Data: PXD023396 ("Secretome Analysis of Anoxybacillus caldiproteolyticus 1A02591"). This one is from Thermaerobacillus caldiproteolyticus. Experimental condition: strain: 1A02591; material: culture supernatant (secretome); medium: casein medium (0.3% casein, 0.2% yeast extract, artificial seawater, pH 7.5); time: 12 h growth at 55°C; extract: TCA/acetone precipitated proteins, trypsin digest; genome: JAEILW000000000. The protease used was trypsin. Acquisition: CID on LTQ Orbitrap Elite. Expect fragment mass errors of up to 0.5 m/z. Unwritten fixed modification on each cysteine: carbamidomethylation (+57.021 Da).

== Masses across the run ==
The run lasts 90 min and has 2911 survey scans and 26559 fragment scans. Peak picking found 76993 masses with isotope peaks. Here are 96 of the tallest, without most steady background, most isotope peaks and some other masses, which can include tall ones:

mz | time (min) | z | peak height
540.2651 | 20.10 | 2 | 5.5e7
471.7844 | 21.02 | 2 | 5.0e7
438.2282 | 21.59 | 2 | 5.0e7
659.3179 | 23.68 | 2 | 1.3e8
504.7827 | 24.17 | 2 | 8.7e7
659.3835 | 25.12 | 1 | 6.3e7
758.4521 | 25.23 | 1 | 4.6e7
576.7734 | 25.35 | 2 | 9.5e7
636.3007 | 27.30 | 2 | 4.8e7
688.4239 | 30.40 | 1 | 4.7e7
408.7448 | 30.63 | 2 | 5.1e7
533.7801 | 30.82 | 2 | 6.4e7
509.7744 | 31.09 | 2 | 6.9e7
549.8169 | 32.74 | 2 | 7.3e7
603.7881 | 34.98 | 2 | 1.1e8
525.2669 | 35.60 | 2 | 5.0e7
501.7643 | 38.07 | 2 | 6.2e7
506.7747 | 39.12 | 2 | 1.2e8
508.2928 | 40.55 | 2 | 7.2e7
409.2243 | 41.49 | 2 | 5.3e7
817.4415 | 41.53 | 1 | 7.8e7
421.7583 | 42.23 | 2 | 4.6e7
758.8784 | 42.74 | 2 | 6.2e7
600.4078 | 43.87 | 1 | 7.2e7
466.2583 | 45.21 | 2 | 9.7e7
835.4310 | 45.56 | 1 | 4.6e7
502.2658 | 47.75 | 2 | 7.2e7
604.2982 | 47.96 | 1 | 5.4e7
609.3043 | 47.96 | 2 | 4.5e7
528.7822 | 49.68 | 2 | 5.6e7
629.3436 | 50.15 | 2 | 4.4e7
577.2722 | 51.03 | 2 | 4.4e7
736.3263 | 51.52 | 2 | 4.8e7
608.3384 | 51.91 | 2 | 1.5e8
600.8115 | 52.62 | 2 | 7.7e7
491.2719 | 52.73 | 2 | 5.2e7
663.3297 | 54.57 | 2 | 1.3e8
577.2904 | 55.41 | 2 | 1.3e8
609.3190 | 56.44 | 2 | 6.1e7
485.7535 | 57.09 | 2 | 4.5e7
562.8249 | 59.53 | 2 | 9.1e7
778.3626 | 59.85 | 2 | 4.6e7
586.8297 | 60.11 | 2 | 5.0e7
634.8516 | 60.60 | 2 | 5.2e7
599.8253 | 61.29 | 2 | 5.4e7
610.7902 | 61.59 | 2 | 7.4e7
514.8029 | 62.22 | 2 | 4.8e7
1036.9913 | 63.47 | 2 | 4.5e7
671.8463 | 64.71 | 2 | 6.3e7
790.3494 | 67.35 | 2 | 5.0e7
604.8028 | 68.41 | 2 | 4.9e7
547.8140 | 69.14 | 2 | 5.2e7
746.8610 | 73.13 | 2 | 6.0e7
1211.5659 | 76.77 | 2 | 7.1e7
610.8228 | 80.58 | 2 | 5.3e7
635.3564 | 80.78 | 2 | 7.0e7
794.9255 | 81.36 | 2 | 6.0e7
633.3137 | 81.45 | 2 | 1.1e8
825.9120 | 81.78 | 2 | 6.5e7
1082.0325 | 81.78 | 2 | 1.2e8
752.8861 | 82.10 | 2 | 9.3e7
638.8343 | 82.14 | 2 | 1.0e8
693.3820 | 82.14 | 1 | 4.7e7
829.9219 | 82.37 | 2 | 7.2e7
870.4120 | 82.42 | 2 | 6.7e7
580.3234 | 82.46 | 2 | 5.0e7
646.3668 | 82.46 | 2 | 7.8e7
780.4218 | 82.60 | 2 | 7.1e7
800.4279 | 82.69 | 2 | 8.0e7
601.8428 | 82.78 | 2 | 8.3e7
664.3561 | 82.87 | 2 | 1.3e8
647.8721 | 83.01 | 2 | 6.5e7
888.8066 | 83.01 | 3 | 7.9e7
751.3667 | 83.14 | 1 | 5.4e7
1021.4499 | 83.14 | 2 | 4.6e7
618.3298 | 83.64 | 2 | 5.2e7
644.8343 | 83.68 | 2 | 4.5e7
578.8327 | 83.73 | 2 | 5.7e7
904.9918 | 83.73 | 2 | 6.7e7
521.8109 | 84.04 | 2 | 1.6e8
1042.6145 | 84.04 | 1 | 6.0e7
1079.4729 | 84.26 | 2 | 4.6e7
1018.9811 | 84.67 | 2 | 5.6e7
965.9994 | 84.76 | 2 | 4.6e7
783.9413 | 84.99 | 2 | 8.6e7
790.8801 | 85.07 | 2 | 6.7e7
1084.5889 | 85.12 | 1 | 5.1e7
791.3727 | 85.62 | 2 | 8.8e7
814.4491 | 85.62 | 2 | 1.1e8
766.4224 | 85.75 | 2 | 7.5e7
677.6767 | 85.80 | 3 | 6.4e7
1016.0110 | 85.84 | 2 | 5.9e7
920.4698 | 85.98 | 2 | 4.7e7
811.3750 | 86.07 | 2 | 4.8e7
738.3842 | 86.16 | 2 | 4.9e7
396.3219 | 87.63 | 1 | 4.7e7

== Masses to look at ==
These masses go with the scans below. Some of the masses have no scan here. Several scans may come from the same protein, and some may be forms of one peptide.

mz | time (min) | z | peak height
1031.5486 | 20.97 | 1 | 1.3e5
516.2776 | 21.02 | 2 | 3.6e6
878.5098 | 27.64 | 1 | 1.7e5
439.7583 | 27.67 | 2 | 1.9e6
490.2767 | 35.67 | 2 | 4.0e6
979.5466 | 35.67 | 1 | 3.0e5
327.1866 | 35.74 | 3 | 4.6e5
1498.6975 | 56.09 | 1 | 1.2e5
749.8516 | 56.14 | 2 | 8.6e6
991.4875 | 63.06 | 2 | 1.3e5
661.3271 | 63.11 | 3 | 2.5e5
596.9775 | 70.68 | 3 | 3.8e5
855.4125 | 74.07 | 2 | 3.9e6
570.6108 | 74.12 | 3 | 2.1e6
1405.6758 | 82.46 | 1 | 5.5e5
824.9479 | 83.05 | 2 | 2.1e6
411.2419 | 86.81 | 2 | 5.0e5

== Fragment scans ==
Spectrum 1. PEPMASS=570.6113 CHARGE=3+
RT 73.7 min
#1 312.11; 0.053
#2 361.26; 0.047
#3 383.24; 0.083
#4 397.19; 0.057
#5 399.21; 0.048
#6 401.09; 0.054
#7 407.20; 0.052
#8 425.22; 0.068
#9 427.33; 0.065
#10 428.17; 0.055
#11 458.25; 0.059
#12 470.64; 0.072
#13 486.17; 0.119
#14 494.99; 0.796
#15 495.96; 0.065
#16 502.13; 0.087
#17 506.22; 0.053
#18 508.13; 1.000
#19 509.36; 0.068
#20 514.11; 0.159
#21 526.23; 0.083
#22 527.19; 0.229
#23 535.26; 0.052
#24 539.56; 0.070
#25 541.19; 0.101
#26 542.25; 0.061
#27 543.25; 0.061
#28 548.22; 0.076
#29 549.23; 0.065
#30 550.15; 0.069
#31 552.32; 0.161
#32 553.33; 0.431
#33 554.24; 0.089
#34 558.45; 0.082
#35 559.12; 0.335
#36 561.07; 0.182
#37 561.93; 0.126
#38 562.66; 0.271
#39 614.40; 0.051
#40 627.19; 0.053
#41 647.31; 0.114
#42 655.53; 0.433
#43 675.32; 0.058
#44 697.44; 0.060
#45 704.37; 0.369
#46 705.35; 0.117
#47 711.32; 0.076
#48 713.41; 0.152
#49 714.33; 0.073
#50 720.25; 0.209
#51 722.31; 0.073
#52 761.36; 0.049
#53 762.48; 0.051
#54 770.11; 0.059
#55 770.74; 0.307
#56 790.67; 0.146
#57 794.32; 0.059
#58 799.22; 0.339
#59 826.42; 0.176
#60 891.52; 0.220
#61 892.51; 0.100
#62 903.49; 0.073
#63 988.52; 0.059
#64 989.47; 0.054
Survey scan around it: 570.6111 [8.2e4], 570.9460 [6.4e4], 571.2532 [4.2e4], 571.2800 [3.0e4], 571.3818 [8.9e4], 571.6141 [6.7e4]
Assignment: IGTEGTYPPFTFHDK (almost certain)
Source protein: Cystine transport system substrate-binding protein (HNR31_001543, A0A7V9Z645, Thermaerobacillus caldiproteolyticus)
Identified fragments: b4-H2O at 383.24; y3 at 399.21; b5 at 458.25; y8^2 at 494.99; y13^3 at 514.11; b6-H2O at 541.19; b6 at 559.12; y5 at 647.31; y11^2 at 655.53; y12^2 at 720.25; b7 at 722.31; y13^2 at 770.74; y6 at 794.32; y14^2 at 799.22; y7 at 891.52; y7+i at 892.51; y8 at 988.52

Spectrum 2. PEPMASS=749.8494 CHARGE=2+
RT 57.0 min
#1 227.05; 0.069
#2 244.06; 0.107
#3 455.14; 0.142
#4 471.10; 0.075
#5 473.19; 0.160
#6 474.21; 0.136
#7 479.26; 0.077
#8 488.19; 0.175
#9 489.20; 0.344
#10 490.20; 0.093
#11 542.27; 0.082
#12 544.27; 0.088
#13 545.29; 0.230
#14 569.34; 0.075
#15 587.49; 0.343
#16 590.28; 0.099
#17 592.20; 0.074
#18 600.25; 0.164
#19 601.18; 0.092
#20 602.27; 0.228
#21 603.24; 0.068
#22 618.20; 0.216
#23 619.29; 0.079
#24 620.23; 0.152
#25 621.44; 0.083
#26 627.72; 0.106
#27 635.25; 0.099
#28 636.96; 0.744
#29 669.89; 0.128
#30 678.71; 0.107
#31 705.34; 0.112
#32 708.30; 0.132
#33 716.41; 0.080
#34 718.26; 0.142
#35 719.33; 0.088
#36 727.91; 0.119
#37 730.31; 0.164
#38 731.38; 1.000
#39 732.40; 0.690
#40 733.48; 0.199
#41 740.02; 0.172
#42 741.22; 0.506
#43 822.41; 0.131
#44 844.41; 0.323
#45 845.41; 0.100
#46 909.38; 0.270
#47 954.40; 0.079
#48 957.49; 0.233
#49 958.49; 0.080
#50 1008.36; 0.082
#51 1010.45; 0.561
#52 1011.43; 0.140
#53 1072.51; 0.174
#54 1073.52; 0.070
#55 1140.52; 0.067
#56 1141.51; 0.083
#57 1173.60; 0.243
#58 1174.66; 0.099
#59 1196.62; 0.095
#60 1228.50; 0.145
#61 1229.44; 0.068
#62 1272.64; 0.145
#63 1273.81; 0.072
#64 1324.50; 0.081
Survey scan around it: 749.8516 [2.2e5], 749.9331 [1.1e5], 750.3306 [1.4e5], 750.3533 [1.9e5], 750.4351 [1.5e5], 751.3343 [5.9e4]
Assignment: AAQSMTSNYADLAR (almost certain)
Source protein: Cystine transport system substrate-binding protein (HNR31_001543, A0A7V9Z645, Thermaerobacillus caldiproteolyticus)
Identified fragments: y8^2 at 455.14; b5-H2O at 471.10; y4 at 474.21; b5 at 489.20; b5+i at 490.20; y5 at 545.29; b6 at 590.28; y12-H2O^2 at 669.89; y12^2 at 678.71; y6 at 708.30; prec-H2O^2 at 741.22; y7 at 822.41; y8 at 909.38; b9 at 954.40; b10-NH3 at 1008.36; y9 at 1010.45; y9+i at 1011.43; b11 at 1140.52; y10 at 1141.51; y11 at 1228.50; y11+i at 1229.44; b13 at 1324.50

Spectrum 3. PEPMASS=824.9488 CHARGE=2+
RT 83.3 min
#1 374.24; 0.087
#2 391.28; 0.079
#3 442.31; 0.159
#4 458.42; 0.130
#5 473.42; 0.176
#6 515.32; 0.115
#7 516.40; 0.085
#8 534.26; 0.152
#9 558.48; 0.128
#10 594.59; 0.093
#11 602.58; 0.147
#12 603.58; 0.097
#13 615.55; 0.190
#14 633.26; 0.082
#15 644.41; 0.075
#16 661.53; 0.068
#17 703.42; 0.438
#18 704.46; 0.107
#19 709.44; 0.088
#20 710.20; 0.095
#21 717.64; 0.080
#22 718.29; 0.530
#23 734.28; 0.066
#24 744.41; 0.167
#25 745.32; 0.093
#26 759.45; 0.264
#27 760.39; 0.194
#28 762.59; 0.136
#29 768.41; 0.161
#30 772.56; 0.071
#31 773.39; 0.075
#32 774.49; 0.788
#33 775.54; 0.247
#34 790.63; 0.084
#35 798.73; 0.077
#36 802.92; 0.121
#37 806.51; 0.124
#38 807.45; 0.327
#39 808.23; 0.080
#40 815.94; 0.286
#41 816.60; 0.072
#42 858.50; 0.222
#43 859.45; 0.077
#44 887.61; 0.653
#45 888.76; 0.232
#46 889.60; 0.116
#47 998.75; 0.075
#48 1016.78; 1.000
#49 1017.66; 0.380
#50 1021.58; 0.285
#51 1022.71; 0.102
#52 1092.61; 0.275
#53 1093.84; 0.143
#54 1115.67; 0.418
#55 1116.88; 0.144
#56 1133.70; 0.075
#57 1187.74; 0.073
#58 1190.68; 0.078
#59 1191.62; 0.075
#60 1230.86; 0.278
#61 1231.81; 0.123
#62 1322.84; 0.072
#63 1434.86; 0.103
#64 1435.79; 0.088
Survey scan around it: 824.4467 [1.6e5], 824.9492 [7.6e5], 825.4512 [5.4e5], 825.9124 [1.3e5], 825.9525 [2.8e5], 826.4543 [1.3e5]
Assignment: LTGFDVEIATEVAKR (almost certain)
Source protein: Cystine transport system substrate-binding protein (HNR31_001543, A0A7V9Z645, Thermaerobacillus caldiproteolyticus)
Identified fragments: y3 at 374.24; a4 at 391.28; y4 at 473.42; b5 at 534.26; y10^2 at 558.48; y5 at 602.58; b6 at 633.26; y6 at 703.42; y6+i at 704.46; y13^2 at 718.29; b7-H2O at 744.41; b7-H2O+i at 745.32; b7 at 762.59; y14^2 at 768.41; y7 at 774.49; y7+i at 775.54; prec-H2O^2 at 815.94; y8 at 887.61; y8+i at 888.76; y9-H2O at 998.75; y9 at 1016.78; y9+i at 1017.66; y10 at 1115.67; y11 at 1230.86; y11+i at 1231.81; y13 at 1434.86; y13+i at 1435.79

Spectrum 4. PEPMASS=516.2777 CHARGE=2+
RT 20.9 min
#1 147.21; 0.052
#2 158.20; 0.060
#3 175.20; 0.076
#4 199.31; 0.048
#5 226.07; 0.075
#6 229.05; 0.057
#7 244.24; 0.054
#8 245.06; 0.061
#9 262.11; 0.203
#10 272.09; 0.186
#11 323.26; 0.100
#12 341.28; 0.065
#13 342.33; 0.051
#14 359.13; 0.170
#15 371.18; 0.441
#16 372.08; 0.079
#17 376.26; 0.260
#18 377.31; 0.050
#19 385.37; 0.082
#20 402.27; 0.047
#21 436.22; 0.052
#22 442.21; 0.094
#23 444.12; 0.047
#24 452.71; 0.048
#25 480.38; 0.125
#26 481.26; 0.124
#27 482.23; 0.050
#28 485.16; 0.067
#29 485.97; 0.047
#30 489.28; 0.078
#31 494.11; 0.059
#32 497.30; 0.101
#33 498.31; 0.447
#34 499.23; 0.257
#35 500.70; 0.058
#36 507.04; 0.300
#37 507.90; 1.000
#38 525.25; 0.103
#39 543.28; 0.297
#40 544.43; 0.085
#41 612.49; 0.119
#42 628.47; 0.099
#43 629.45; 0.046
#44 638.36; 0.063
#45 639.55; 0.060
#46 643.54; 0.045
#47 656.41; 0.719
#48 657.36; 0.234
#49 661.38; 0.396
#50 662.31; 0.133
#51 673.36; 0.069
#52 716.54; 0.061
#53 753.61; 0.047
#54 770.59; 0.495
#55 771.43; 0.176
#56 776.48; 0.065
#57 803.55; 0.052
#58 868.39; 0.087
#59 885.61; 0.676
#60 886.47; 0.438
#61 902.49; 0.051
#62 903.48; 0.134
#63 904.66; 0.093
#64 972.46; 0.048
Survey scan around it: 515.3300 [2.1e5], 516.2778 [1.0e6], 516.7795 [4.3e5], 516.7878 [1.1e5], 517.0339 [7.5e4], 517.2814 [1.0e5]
Assignment: RVDATINDK (almost certain)
Source protein: Cystine transport system substrate-binding protein (HNR31_001543, A0A7V9Z645, Thermaerobacillus caldiproteolyticus)
Identified fragments: y1 at 147.21; y2-H2O at 244.24; y2 at 262.11; y3-NH3 at 359.13; b3 at 371.18; b3+i at 372.08; y3 at 376.26; y3+i at 377.31; b4 at 442.21; y4 at 489.28; b5-H2O at 525.25; b5 at 543.28; b5+i at 544.43; b6-H2O at 638.36; b6 at 656.41; b6+i at 657.36; y6 at 661.38; y6+i at 662.31; b7 at 770.59; b7+i at 771.43; y7 at 776.48; b8-NH3 at 868.39; b8 at 885.61; b8+i at 886.47

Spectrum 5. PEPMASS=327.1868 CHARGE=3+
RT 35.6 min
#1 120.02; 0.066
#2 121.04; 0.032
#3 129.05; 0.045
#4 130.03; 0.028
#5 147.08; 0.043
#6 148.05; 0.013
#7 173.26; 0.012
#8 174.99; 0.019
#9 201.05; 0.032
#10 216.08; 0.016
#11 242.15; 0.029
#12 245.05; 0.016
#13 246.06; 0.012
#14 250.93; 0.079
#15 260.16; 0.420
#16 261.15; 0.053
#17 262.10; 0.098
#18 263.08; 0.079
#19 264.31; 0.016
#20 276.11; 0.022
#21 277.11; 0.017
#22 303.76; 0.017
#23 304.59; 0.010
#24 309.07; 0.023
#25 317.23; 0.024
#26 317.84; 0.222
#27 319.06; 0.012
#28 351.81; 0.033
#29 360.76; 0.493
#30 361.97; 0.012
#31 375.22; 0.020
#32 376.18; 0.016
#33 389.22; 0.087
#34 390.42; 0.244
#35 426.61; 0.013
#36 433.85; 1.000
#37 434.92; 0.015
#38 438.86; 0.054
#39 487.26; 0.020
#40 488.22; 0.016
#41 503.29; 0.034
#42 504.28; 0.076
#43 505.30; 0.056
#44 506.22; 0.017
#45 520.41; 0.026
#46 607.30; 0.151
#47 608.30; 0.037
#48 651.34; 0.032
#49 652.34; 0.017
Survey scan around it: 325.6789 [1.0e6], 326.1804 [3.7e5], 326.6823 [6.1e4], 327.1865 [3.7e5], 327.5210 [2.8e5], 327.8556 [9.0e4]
Assignment: ISKFEDIK (almost certain)
Source protein: Cystine transport system substrate-binding protein (HNR31_001543, A0A7V9Z645, Thermaerobacillus caldiproteolyticus)
Identified fragments: Imm-F at 120.02; y1-H2O at 129.05; y1 at 147.08; b2 at 201.05; y2-H2O at 242.15; y2 at 260.16; y5-NH3^2 at 317.84; b6^2 at 360.76; y3 at 375.22; y6^2 at 390.42; y7^2 at 433.85; y4 at 504.28; y5 at 651.34; y5+i at 652.34

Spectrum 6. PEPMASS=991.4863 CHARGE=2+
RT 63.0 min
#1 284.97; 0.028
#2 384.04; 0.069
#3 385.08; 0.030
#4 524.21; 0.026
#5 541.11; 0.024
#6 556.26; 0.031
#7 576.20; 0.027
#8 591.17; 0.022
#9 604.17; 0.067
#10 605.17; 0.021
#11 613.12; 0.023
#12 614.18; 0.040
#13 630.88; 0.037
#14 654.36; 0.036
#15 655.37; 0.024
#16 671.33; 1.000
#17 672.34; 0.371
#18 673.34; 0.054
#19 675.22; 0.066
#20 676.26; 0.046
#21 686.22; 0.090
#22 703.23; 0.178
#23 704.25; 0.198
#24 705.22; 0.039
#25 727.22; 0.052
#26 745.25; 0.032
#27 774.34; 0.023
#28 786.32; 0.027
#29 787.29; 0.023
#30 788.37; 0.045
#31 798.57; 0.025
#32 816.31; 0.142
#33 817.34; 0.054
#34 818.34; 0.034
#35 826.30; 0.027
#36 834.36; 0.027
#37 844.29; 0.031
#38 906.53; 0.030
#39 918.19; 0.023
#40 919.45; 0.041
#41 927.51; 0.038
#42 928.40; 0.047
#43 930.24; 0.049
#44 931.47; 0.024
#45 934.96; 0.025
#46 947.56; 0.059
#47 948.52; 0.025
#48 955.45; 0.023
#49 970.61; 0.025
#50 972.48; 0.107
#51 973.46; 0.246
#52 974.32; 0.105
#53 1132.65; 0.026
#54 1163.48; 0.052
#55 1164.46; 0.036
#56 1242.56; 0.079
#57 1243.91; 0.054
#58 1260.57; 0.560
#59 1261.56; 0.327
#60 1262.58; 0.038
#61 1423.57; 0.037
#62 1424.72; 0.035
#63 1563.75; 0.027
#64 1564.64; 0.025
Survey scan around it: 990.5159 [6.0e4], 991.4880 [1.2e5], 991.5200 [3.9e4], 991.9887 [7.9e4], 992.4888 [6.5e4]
Relative to scan 1, this peptide measures about 272.15 Da heavier. Moved by the same mass, divided by the ion's charge: that scan's y3 to 671.33 (y6 here), y5 to 919.45 (y8 here), y7 to 1163.48 (y10 here), y8 to 1260.57 (y11 here), y8^2 to 630.88 (y11^2 here).
Assignment: IGTEGTYPPFTFHDKSGK (almost certain)
Source protein: Cystine transport system substrate-binding protein (HNR31_001543, A0A7V9Z645, Thermaerobacillus caldiproteolyticus)
Identified fragments: b6-H2O at 541.11; y11^2 at 630.88; y6-NH3 at 654.36; y6 at 671.33; y6+i at 672.34; y12-H2O^2 at 703.23; b7-H2O at 704.25; b7-H2O+i at 705.22; y16^2 at 906.53; y8 at 919.45; y17^2 at 934.96; y10 at 1163.48; y11-H2O at 1242.56; y11 at 1260.57; y11+i at 1261.56; y12 at 1423.57; y12+i at 1424.72

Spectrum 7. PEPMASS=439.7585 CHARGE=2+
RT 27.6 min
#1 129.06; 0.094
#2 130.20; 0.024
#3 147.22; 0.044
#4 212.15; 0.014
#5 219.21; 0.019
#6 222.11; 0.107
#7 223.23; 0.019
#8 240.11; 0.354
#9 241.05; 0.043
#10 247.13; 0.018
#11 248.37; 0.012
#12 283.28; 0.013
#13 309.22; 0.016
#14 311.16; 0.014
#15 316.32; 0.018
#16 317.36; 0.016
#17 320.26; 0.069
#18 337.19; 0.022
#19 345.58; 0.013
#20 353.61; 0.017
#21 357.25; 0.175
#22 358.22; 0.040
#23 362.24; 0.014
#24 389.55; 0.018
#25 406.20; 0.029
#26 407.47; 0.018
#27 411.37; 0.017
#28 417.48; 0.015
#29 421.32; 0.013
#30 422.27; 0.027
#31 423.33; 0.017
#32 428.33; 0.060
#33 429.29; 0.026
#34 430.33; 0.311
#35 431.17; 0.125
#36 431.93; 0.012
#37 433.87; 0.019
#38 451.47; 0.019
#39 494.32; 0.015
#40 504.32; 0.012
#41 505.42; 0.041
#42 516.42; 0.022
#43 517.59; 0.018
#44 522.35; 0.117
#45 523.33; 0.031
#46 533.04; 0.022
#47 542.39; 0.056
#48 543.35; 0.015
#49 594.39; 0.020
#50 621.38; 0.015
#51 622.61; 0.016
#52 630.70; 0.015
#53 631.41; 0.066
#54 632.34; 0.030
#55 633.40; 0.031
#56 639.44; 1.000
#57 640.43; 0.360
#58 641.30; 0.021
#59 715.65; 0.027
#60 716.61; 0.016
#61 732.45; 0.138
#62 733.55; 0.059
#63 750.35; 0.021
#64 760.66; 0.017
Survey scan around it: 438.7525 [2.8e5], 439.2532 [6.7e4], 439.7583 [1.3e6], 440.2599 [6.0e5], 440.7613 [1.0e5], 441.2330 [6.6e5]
Assignment: (pyro)-QKPNAPIK (almost certain)
Source protein: Cystine transport system substrate-binding protein (HNR31_001543, A0A7V9Z645, Thermaerobacillus caldiproteolyticus)
Identified fragments: y1-H2O at 129.06; y1 at 147.22; b2-H2O at 222.11; b2 at 240.11; b3 at 337.19; y3 at 357.25; y3+i at 358.22; y4 at 428.33; prec-H2O^2 at 430.33; b5-NH3 at 505.42; b5 at 522.35; b5+i at 523.33; y5 at 542.39; y5+i at 543.35; y6 at 639.44; y6+i at 640.43; b7 at 732.45; b7+i at 733.55

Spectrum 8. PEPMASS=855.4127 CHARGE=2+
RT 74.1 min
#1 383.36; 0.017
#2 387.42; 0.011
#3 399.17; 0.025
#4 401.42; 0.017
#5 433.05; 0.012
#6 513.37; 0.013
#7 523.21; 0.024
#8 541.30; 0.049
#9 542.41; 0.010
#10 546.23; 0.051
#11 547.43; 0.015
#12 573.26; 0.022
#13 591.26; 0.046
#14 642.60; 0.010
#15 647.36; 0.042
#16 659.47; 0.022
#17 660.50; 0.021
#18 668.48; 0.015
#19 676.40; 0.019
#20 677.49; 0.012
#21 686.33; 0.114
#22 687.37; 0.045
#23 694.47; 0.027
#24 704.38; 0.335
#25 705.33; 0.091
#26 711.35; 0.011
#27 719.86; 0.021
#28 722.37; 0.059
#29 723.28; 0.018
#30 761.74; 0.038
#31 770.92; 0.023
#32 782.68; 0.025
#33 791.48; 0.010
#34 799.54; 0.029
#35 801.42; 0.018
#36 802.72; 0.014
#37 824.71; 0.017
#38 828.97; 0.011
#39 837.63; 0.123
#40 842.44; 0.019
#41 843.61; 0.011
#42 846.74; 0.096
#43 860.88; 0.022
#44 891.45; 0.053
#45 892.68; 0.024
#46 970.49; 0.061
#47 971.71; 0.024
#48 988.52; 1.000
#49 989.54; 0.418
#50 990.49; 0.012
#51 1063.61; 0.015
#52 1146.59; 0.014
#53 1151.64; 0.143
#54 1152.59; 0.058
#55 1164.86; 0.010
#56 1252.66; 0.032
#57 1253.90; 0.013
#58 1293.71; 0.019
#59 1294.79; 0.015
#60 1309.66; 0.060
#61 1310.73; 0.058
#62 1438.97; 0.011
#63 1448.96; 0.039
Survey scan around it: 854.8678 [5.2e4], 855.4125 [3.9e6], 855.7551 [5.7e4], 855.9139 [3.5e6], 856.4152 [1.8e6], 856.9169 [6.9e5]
Same neutral mass as scan 1, in a different charge state and at about the same time. The peaks in common include that scan's b7, y3, y5, y7, y8 and y12^2.
Assignment: IGTEGTYPPFTFHDK (almost certain)
Source protein: Cystine transport system substrate-binding protein (HNR31_001543, A0A7V9Z645, Thermaerobacillus caldiproteolyticus)
Identified fragments: y3 at 399.17; b6-H2O at 541.30; b6-H2O+i at 542.41; y4 at 546.23; y4+i at 547.43; y5 at 647.36; a7 at 694.47; b7-H2O at 704.38; b7-H2O+i at 705.33; y12^2 at 719.86; b7 at 722.37; b7+i at 723.28; prec-H2O^2 at 846.74; y7 at 891.45; y8-H2O at 970.49; y8 at 988.52; y8+i at 989.54; y9 at 1151.64; y9+i at 1152.59; y10 at 1252.66; y11 at 1309.66; y11+i at 1310.73

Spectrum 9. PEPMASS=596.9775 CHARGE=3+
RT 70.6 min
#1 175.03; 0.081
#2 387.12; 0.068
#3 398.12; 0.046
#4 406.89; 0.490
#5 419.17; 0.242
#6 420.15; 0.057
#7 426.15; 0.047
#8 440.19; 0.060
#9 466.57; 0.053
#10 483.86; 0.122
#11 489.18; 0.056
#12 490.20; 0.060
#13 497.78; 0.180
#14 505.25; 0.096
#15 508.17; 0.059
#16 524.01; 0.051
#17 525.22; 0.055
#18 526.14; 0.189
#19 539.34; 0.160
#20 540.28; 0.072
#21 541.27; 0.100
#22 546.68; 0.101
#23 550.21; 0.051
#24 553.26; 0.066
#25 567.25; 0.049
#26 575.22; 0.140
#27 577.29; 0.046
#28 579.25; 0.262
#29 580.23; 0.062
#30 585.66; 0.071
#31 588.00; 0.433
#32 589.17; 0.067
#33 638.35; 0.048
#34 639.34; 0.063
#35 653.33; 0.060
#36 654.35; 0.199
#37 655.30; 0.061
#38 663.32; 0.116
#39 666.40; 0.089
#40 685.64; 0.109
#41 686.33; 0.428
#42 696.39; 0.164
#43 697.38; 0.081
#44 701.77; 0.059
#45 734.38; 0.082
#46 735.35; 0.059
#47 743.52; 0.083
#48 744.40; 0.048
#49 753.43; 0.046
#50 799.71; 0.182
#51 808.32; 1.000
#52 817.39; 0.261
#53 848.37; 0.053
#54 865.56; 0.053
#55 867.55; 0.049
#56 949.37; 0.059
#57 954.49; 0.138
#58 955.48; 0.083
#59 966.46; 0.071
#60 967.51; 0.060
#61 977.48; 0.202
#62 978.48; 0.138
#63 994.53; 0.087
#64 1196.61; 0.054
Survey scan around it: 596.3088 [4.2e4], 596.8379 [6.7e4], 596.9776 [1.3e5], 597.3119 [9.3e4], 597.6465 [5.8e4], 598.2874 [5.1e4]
Assignment: RFDMIANEVGIRPDR (almost certain)
Source protein: Cystine transport system substrate-binding protein (HNR31_001543, A0A7V9Z645, Thermaerobacillus caldiproteolyticus)
Identified fragments: y1 at 175.03; y3 at 387.12; y7^2 at 406.89; b3 at 419.17; b3+i at 420.15; b8^2 at 489.18; y4-H2O at 525.22; y4-NH3 at 526.14; b4 at 550.21; b10^2 at 567.25; y5-H2O at 638.35; y5-NH3 at 639.34; b5 at 663.32; y12^2 at 686.33; y6-NH3 at 696.39; y6-NH3+i at 697.38; b12^2 at 701.77; b6 at 734.38; y13^2 at 743.52; b14^2 at 808.32; y14^2 at 817.39; b7 at 848.37; b8 at 977.48; b8+i at 978.48

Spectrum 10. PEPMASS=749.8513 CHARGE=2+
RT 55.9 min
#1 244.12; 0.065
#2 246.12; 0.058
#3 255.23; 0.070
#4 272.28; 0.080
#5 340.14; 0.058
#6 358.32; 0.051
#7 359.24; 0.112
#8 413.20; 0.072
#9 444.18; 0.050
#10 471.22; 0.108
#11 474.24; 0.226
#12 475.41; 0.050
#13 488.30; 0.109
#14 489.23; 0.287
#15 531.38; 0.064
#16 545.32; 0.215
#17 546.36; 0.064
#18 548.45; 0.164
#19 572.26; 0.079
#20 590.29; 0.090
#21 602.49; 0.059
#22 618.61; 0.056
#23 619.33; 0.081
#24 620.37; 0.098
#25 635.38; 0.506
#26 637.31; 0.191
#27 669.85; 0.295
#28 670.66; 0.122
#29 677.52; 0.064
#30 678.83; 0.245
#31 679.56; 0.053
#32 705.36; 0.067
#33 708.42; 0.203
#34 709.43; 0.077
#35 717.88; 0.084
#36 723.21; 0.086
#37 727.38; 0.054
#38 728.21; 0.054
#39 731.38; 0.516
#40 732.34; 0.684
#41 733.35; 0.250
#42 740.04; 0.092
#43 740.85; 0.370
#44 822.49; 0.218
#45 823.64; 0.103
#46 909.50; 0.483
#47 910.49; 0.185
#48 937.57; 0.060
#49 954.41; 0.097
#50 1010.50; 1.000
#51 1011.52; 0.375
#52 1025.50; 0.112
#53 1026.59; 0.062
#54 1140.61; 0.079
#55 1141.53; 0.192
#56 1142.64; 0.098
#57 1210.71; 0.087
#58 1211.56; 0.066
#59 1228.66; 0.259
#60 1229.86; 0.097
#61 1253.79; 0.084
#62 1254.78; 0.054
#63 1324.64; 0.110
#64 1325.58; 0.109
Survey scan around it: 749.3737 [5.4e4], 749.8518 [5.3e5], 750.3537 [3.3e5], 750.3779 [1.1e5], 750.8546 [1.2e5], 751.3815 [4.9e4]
The same precursor as scan 2. Shared peaks include that scan's y5, y6, y7, y8, y9, y10, y11 and y12^2.
Assignment: AAQSMTSNYADLAR (almost certain)
Source protein: Cystine transport system substrate-binding protein (HNR31_001543, A0A7V9Z645, Thermaerobacillus caldiproteolyticus)
Identified fragments: y2 at 246.12; b4-H2O at 340.14; b4 at 358.32; y3 at 359.24; b5-H2O at 471.22; y4 at 474.24; y4+i at 475.41; b5 at 489.23; y5 at 545.32; y5+i at 546.36; b6-H2O at 572.26; b6 at 590.29; y12-H2O^2 at 669.85; b7 at 677.52; y12^2 at 678.83; y13-H2O^2 at 705.36; y6 at 708.42; y6+i at 709.43; prec-H2O^2 at 740.85; y7 at 822.49; y7+i at 823.64; y8 at 909.50; y8+i at 910.49; b9 at 954.41; y9 at 1010.50; y9+i at 1011.52; b10 at 1025.50; b10+i at 1026.59; b11 at 1140.61; y10 at 1141.53; y10+i at 1142.64; y11 at 1228.66; y11+i at 1229.86; b13 at 1324.64; b13+i at 1325.58

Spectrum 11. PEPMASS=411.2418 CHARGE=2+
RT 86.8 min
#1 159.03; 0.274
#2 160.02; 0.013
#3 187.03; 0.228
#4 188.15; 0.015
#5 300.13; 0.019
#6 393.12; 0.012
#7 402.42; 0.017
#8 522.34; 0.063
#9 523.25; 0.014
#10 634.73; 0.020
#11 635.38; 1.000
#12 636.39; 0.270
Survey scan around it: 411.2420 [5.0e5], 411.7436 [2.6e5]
Assignment: SVLDFLK (more likely than not)
Source protein: Cystine transport system substrate-binding protein (HNR31_001543, A0A7V9Z645, Thermaerobacillus caldiproteolyticus), if the peptide is right
Identified fragments: a2 at 159.03; b2 at 187.03; b3 at 300.13; y4 at 522.34; y4+i at 523.25; y5 at 635.38; y5+i at 636.39

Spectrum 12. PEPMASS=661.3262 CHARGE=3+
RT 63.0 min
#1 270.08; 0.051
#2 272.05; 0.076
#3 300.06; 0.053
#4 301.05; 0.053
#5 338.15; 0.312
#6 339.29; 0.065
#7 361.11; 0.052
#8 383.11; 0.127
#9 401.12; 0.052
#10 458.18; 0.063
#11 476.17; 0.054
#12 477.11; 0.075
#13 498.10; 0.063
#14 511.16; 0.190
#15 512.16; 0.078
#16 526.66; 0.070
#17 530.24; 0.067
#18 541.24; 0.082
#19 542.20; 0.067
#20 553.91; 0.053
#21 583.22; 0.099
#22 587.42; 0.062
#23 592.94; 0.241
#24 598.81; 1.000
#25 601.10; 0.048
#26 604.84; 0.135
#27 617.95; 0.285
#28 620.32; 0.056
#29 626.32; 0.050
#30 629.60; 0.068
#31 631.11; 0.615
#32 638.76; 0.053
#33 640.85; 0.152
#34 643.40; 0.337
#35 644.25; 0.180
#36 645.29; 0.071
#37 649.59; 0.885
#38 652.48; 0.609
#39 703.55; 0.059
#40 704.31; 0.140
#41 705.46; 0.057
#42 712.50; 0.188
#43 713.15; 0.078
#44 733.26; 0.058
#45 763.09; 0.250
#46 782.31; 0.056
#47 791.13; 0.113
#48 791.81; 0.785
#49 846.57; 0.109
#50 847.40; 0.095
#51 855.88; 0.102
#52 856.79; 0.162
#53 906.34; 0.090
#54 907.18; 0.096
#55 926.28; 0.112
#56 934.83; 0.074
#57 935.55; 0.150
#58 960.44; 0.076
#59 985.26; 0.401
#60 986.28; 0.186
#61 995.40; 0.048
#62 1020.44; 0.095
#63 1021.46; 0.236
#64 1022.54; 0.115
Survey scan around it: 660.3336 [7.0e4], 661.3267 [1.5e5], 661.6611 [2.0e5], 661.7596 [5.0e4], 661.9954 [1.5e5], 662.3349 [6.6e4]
Against scan 1, this peptide measures about 272.14 Da heavier. Recurring here: that scan's b5. Moved by the same mass, divided by the ion's charge: that scan's y8^2 to 631.11 (y11^2 here), y11^2 to 791.81 (y14^2 here), y12^2 to 855.88 (y15^2 here), y13^2 to 906.34 (y16^2 here), y13^3 to 604.84 (y16^3 here).
Assignment: IGTEGTYPPFTFHDKSGK (almost certain)
Source protein: Cystine transport system substrate-binding protein (HNR31_001543, A0A7V9Z645, Thermaerobacillus caldiproteolyticus)
Identified fragments: b3 at 272.05; b5 at 458.18; b6-H2O at 541.24; b11^2 at 583.22; y16^3 at 604.84; y11^2 at 631.11; b7-H2O at 704.31; b7-H2O+i at 705.46; y12^2 at 712.50; y13^2 at 763.09; y14^2 at 791.81; b15^2 at 846.57; y15^2 at 855.88; y16^2 at 906.34

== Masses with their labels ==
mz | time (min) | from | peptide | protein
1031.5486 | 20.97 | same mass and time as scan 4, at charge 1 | RVDATINDK | Cystine transport system substrate-binding protein (A0A7V9Z645)
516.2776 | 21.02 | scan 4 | RVDATINDK | Cystine transport system substrate-binding protein (A0A7V9Z645)
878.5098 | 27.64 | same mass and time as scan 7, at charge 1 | (pyro)-QKPNAPIK | Cystine transport system substrate-binding protein (A0A7V9Z645)
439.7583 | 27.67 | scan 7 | (pyro)-QKPNAPIK | Cystine transport system substrate-binding protein (A0A7V9Z645)
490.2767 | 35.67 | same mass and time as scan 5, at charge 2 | ISKFEDIK | Cystine transport system substrate-binding protein (A0A7V9Z645)
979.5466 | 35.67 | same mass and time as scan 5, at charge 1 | ISKFEDIK | Cystine transport system substrate-binding protein (A0A7V9Z645)
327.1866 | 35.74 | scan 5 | ISKFEDIK | Cystine transport system substrate-binding protein (A0A7V9Z645)
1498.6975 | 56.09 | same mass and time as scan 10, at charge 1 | AAQSMTSNYADLAR | Cystine transport system substrate-binding protein (A0A7V9Z645)
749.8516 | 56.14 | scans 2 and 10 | AAQSMTSNYADLAR | Cystine transport system substrate-binding protein (A0A7V9Z645)
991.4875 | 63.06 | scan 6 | IGTEGTYPPFTFHDKSGK | Cystine transport system substrate-binding protein (A0A7V9Z645)
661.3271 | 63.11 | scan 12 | IGTEGTYPPFTFHDKSGK | Cystine transport system substrate-binding protein (A0A7V9Z645)
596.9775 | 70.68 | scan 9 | RFDMIANEVGIRPDR | Cystine transport system substrate-binding protein (A0A7V9Z645)
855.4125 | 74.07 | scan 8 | IGTEGTYPPFTFHDK | Cystine transport system substrate-binding protein (A0A7V9Z645)
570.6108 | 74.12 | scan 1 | IGTEGTYPPFTFHDK | Cystine transport system substrate-binding protein (A0A7V9Z645)
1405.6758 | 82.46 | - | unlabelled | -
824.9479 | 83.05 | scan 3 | LTGFDVEIATEVAKR | Cystine transport system substrate-binding protein (A0A7V9Z645)
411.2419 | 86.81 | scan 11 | SVLDFLK (uncertain) | Cystine transport system substrate-binding protein (A0A7V9Z645), if the peptide is right

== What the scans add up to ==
- Scans 1, 2, 3, 4, 5, 6, 7, 8, 9, 10 and 12: 8 peptides of Cystine transport system substrate-binding protein (HNR31_001543, A0A7V9Z645, Thermaerobacillus caldiproteolyticus). These scans cover residues 51-83, 106-120, 146-153, 157-170, 193-201 and 210-217 of its 270 residues. Scan 11 may belong here too.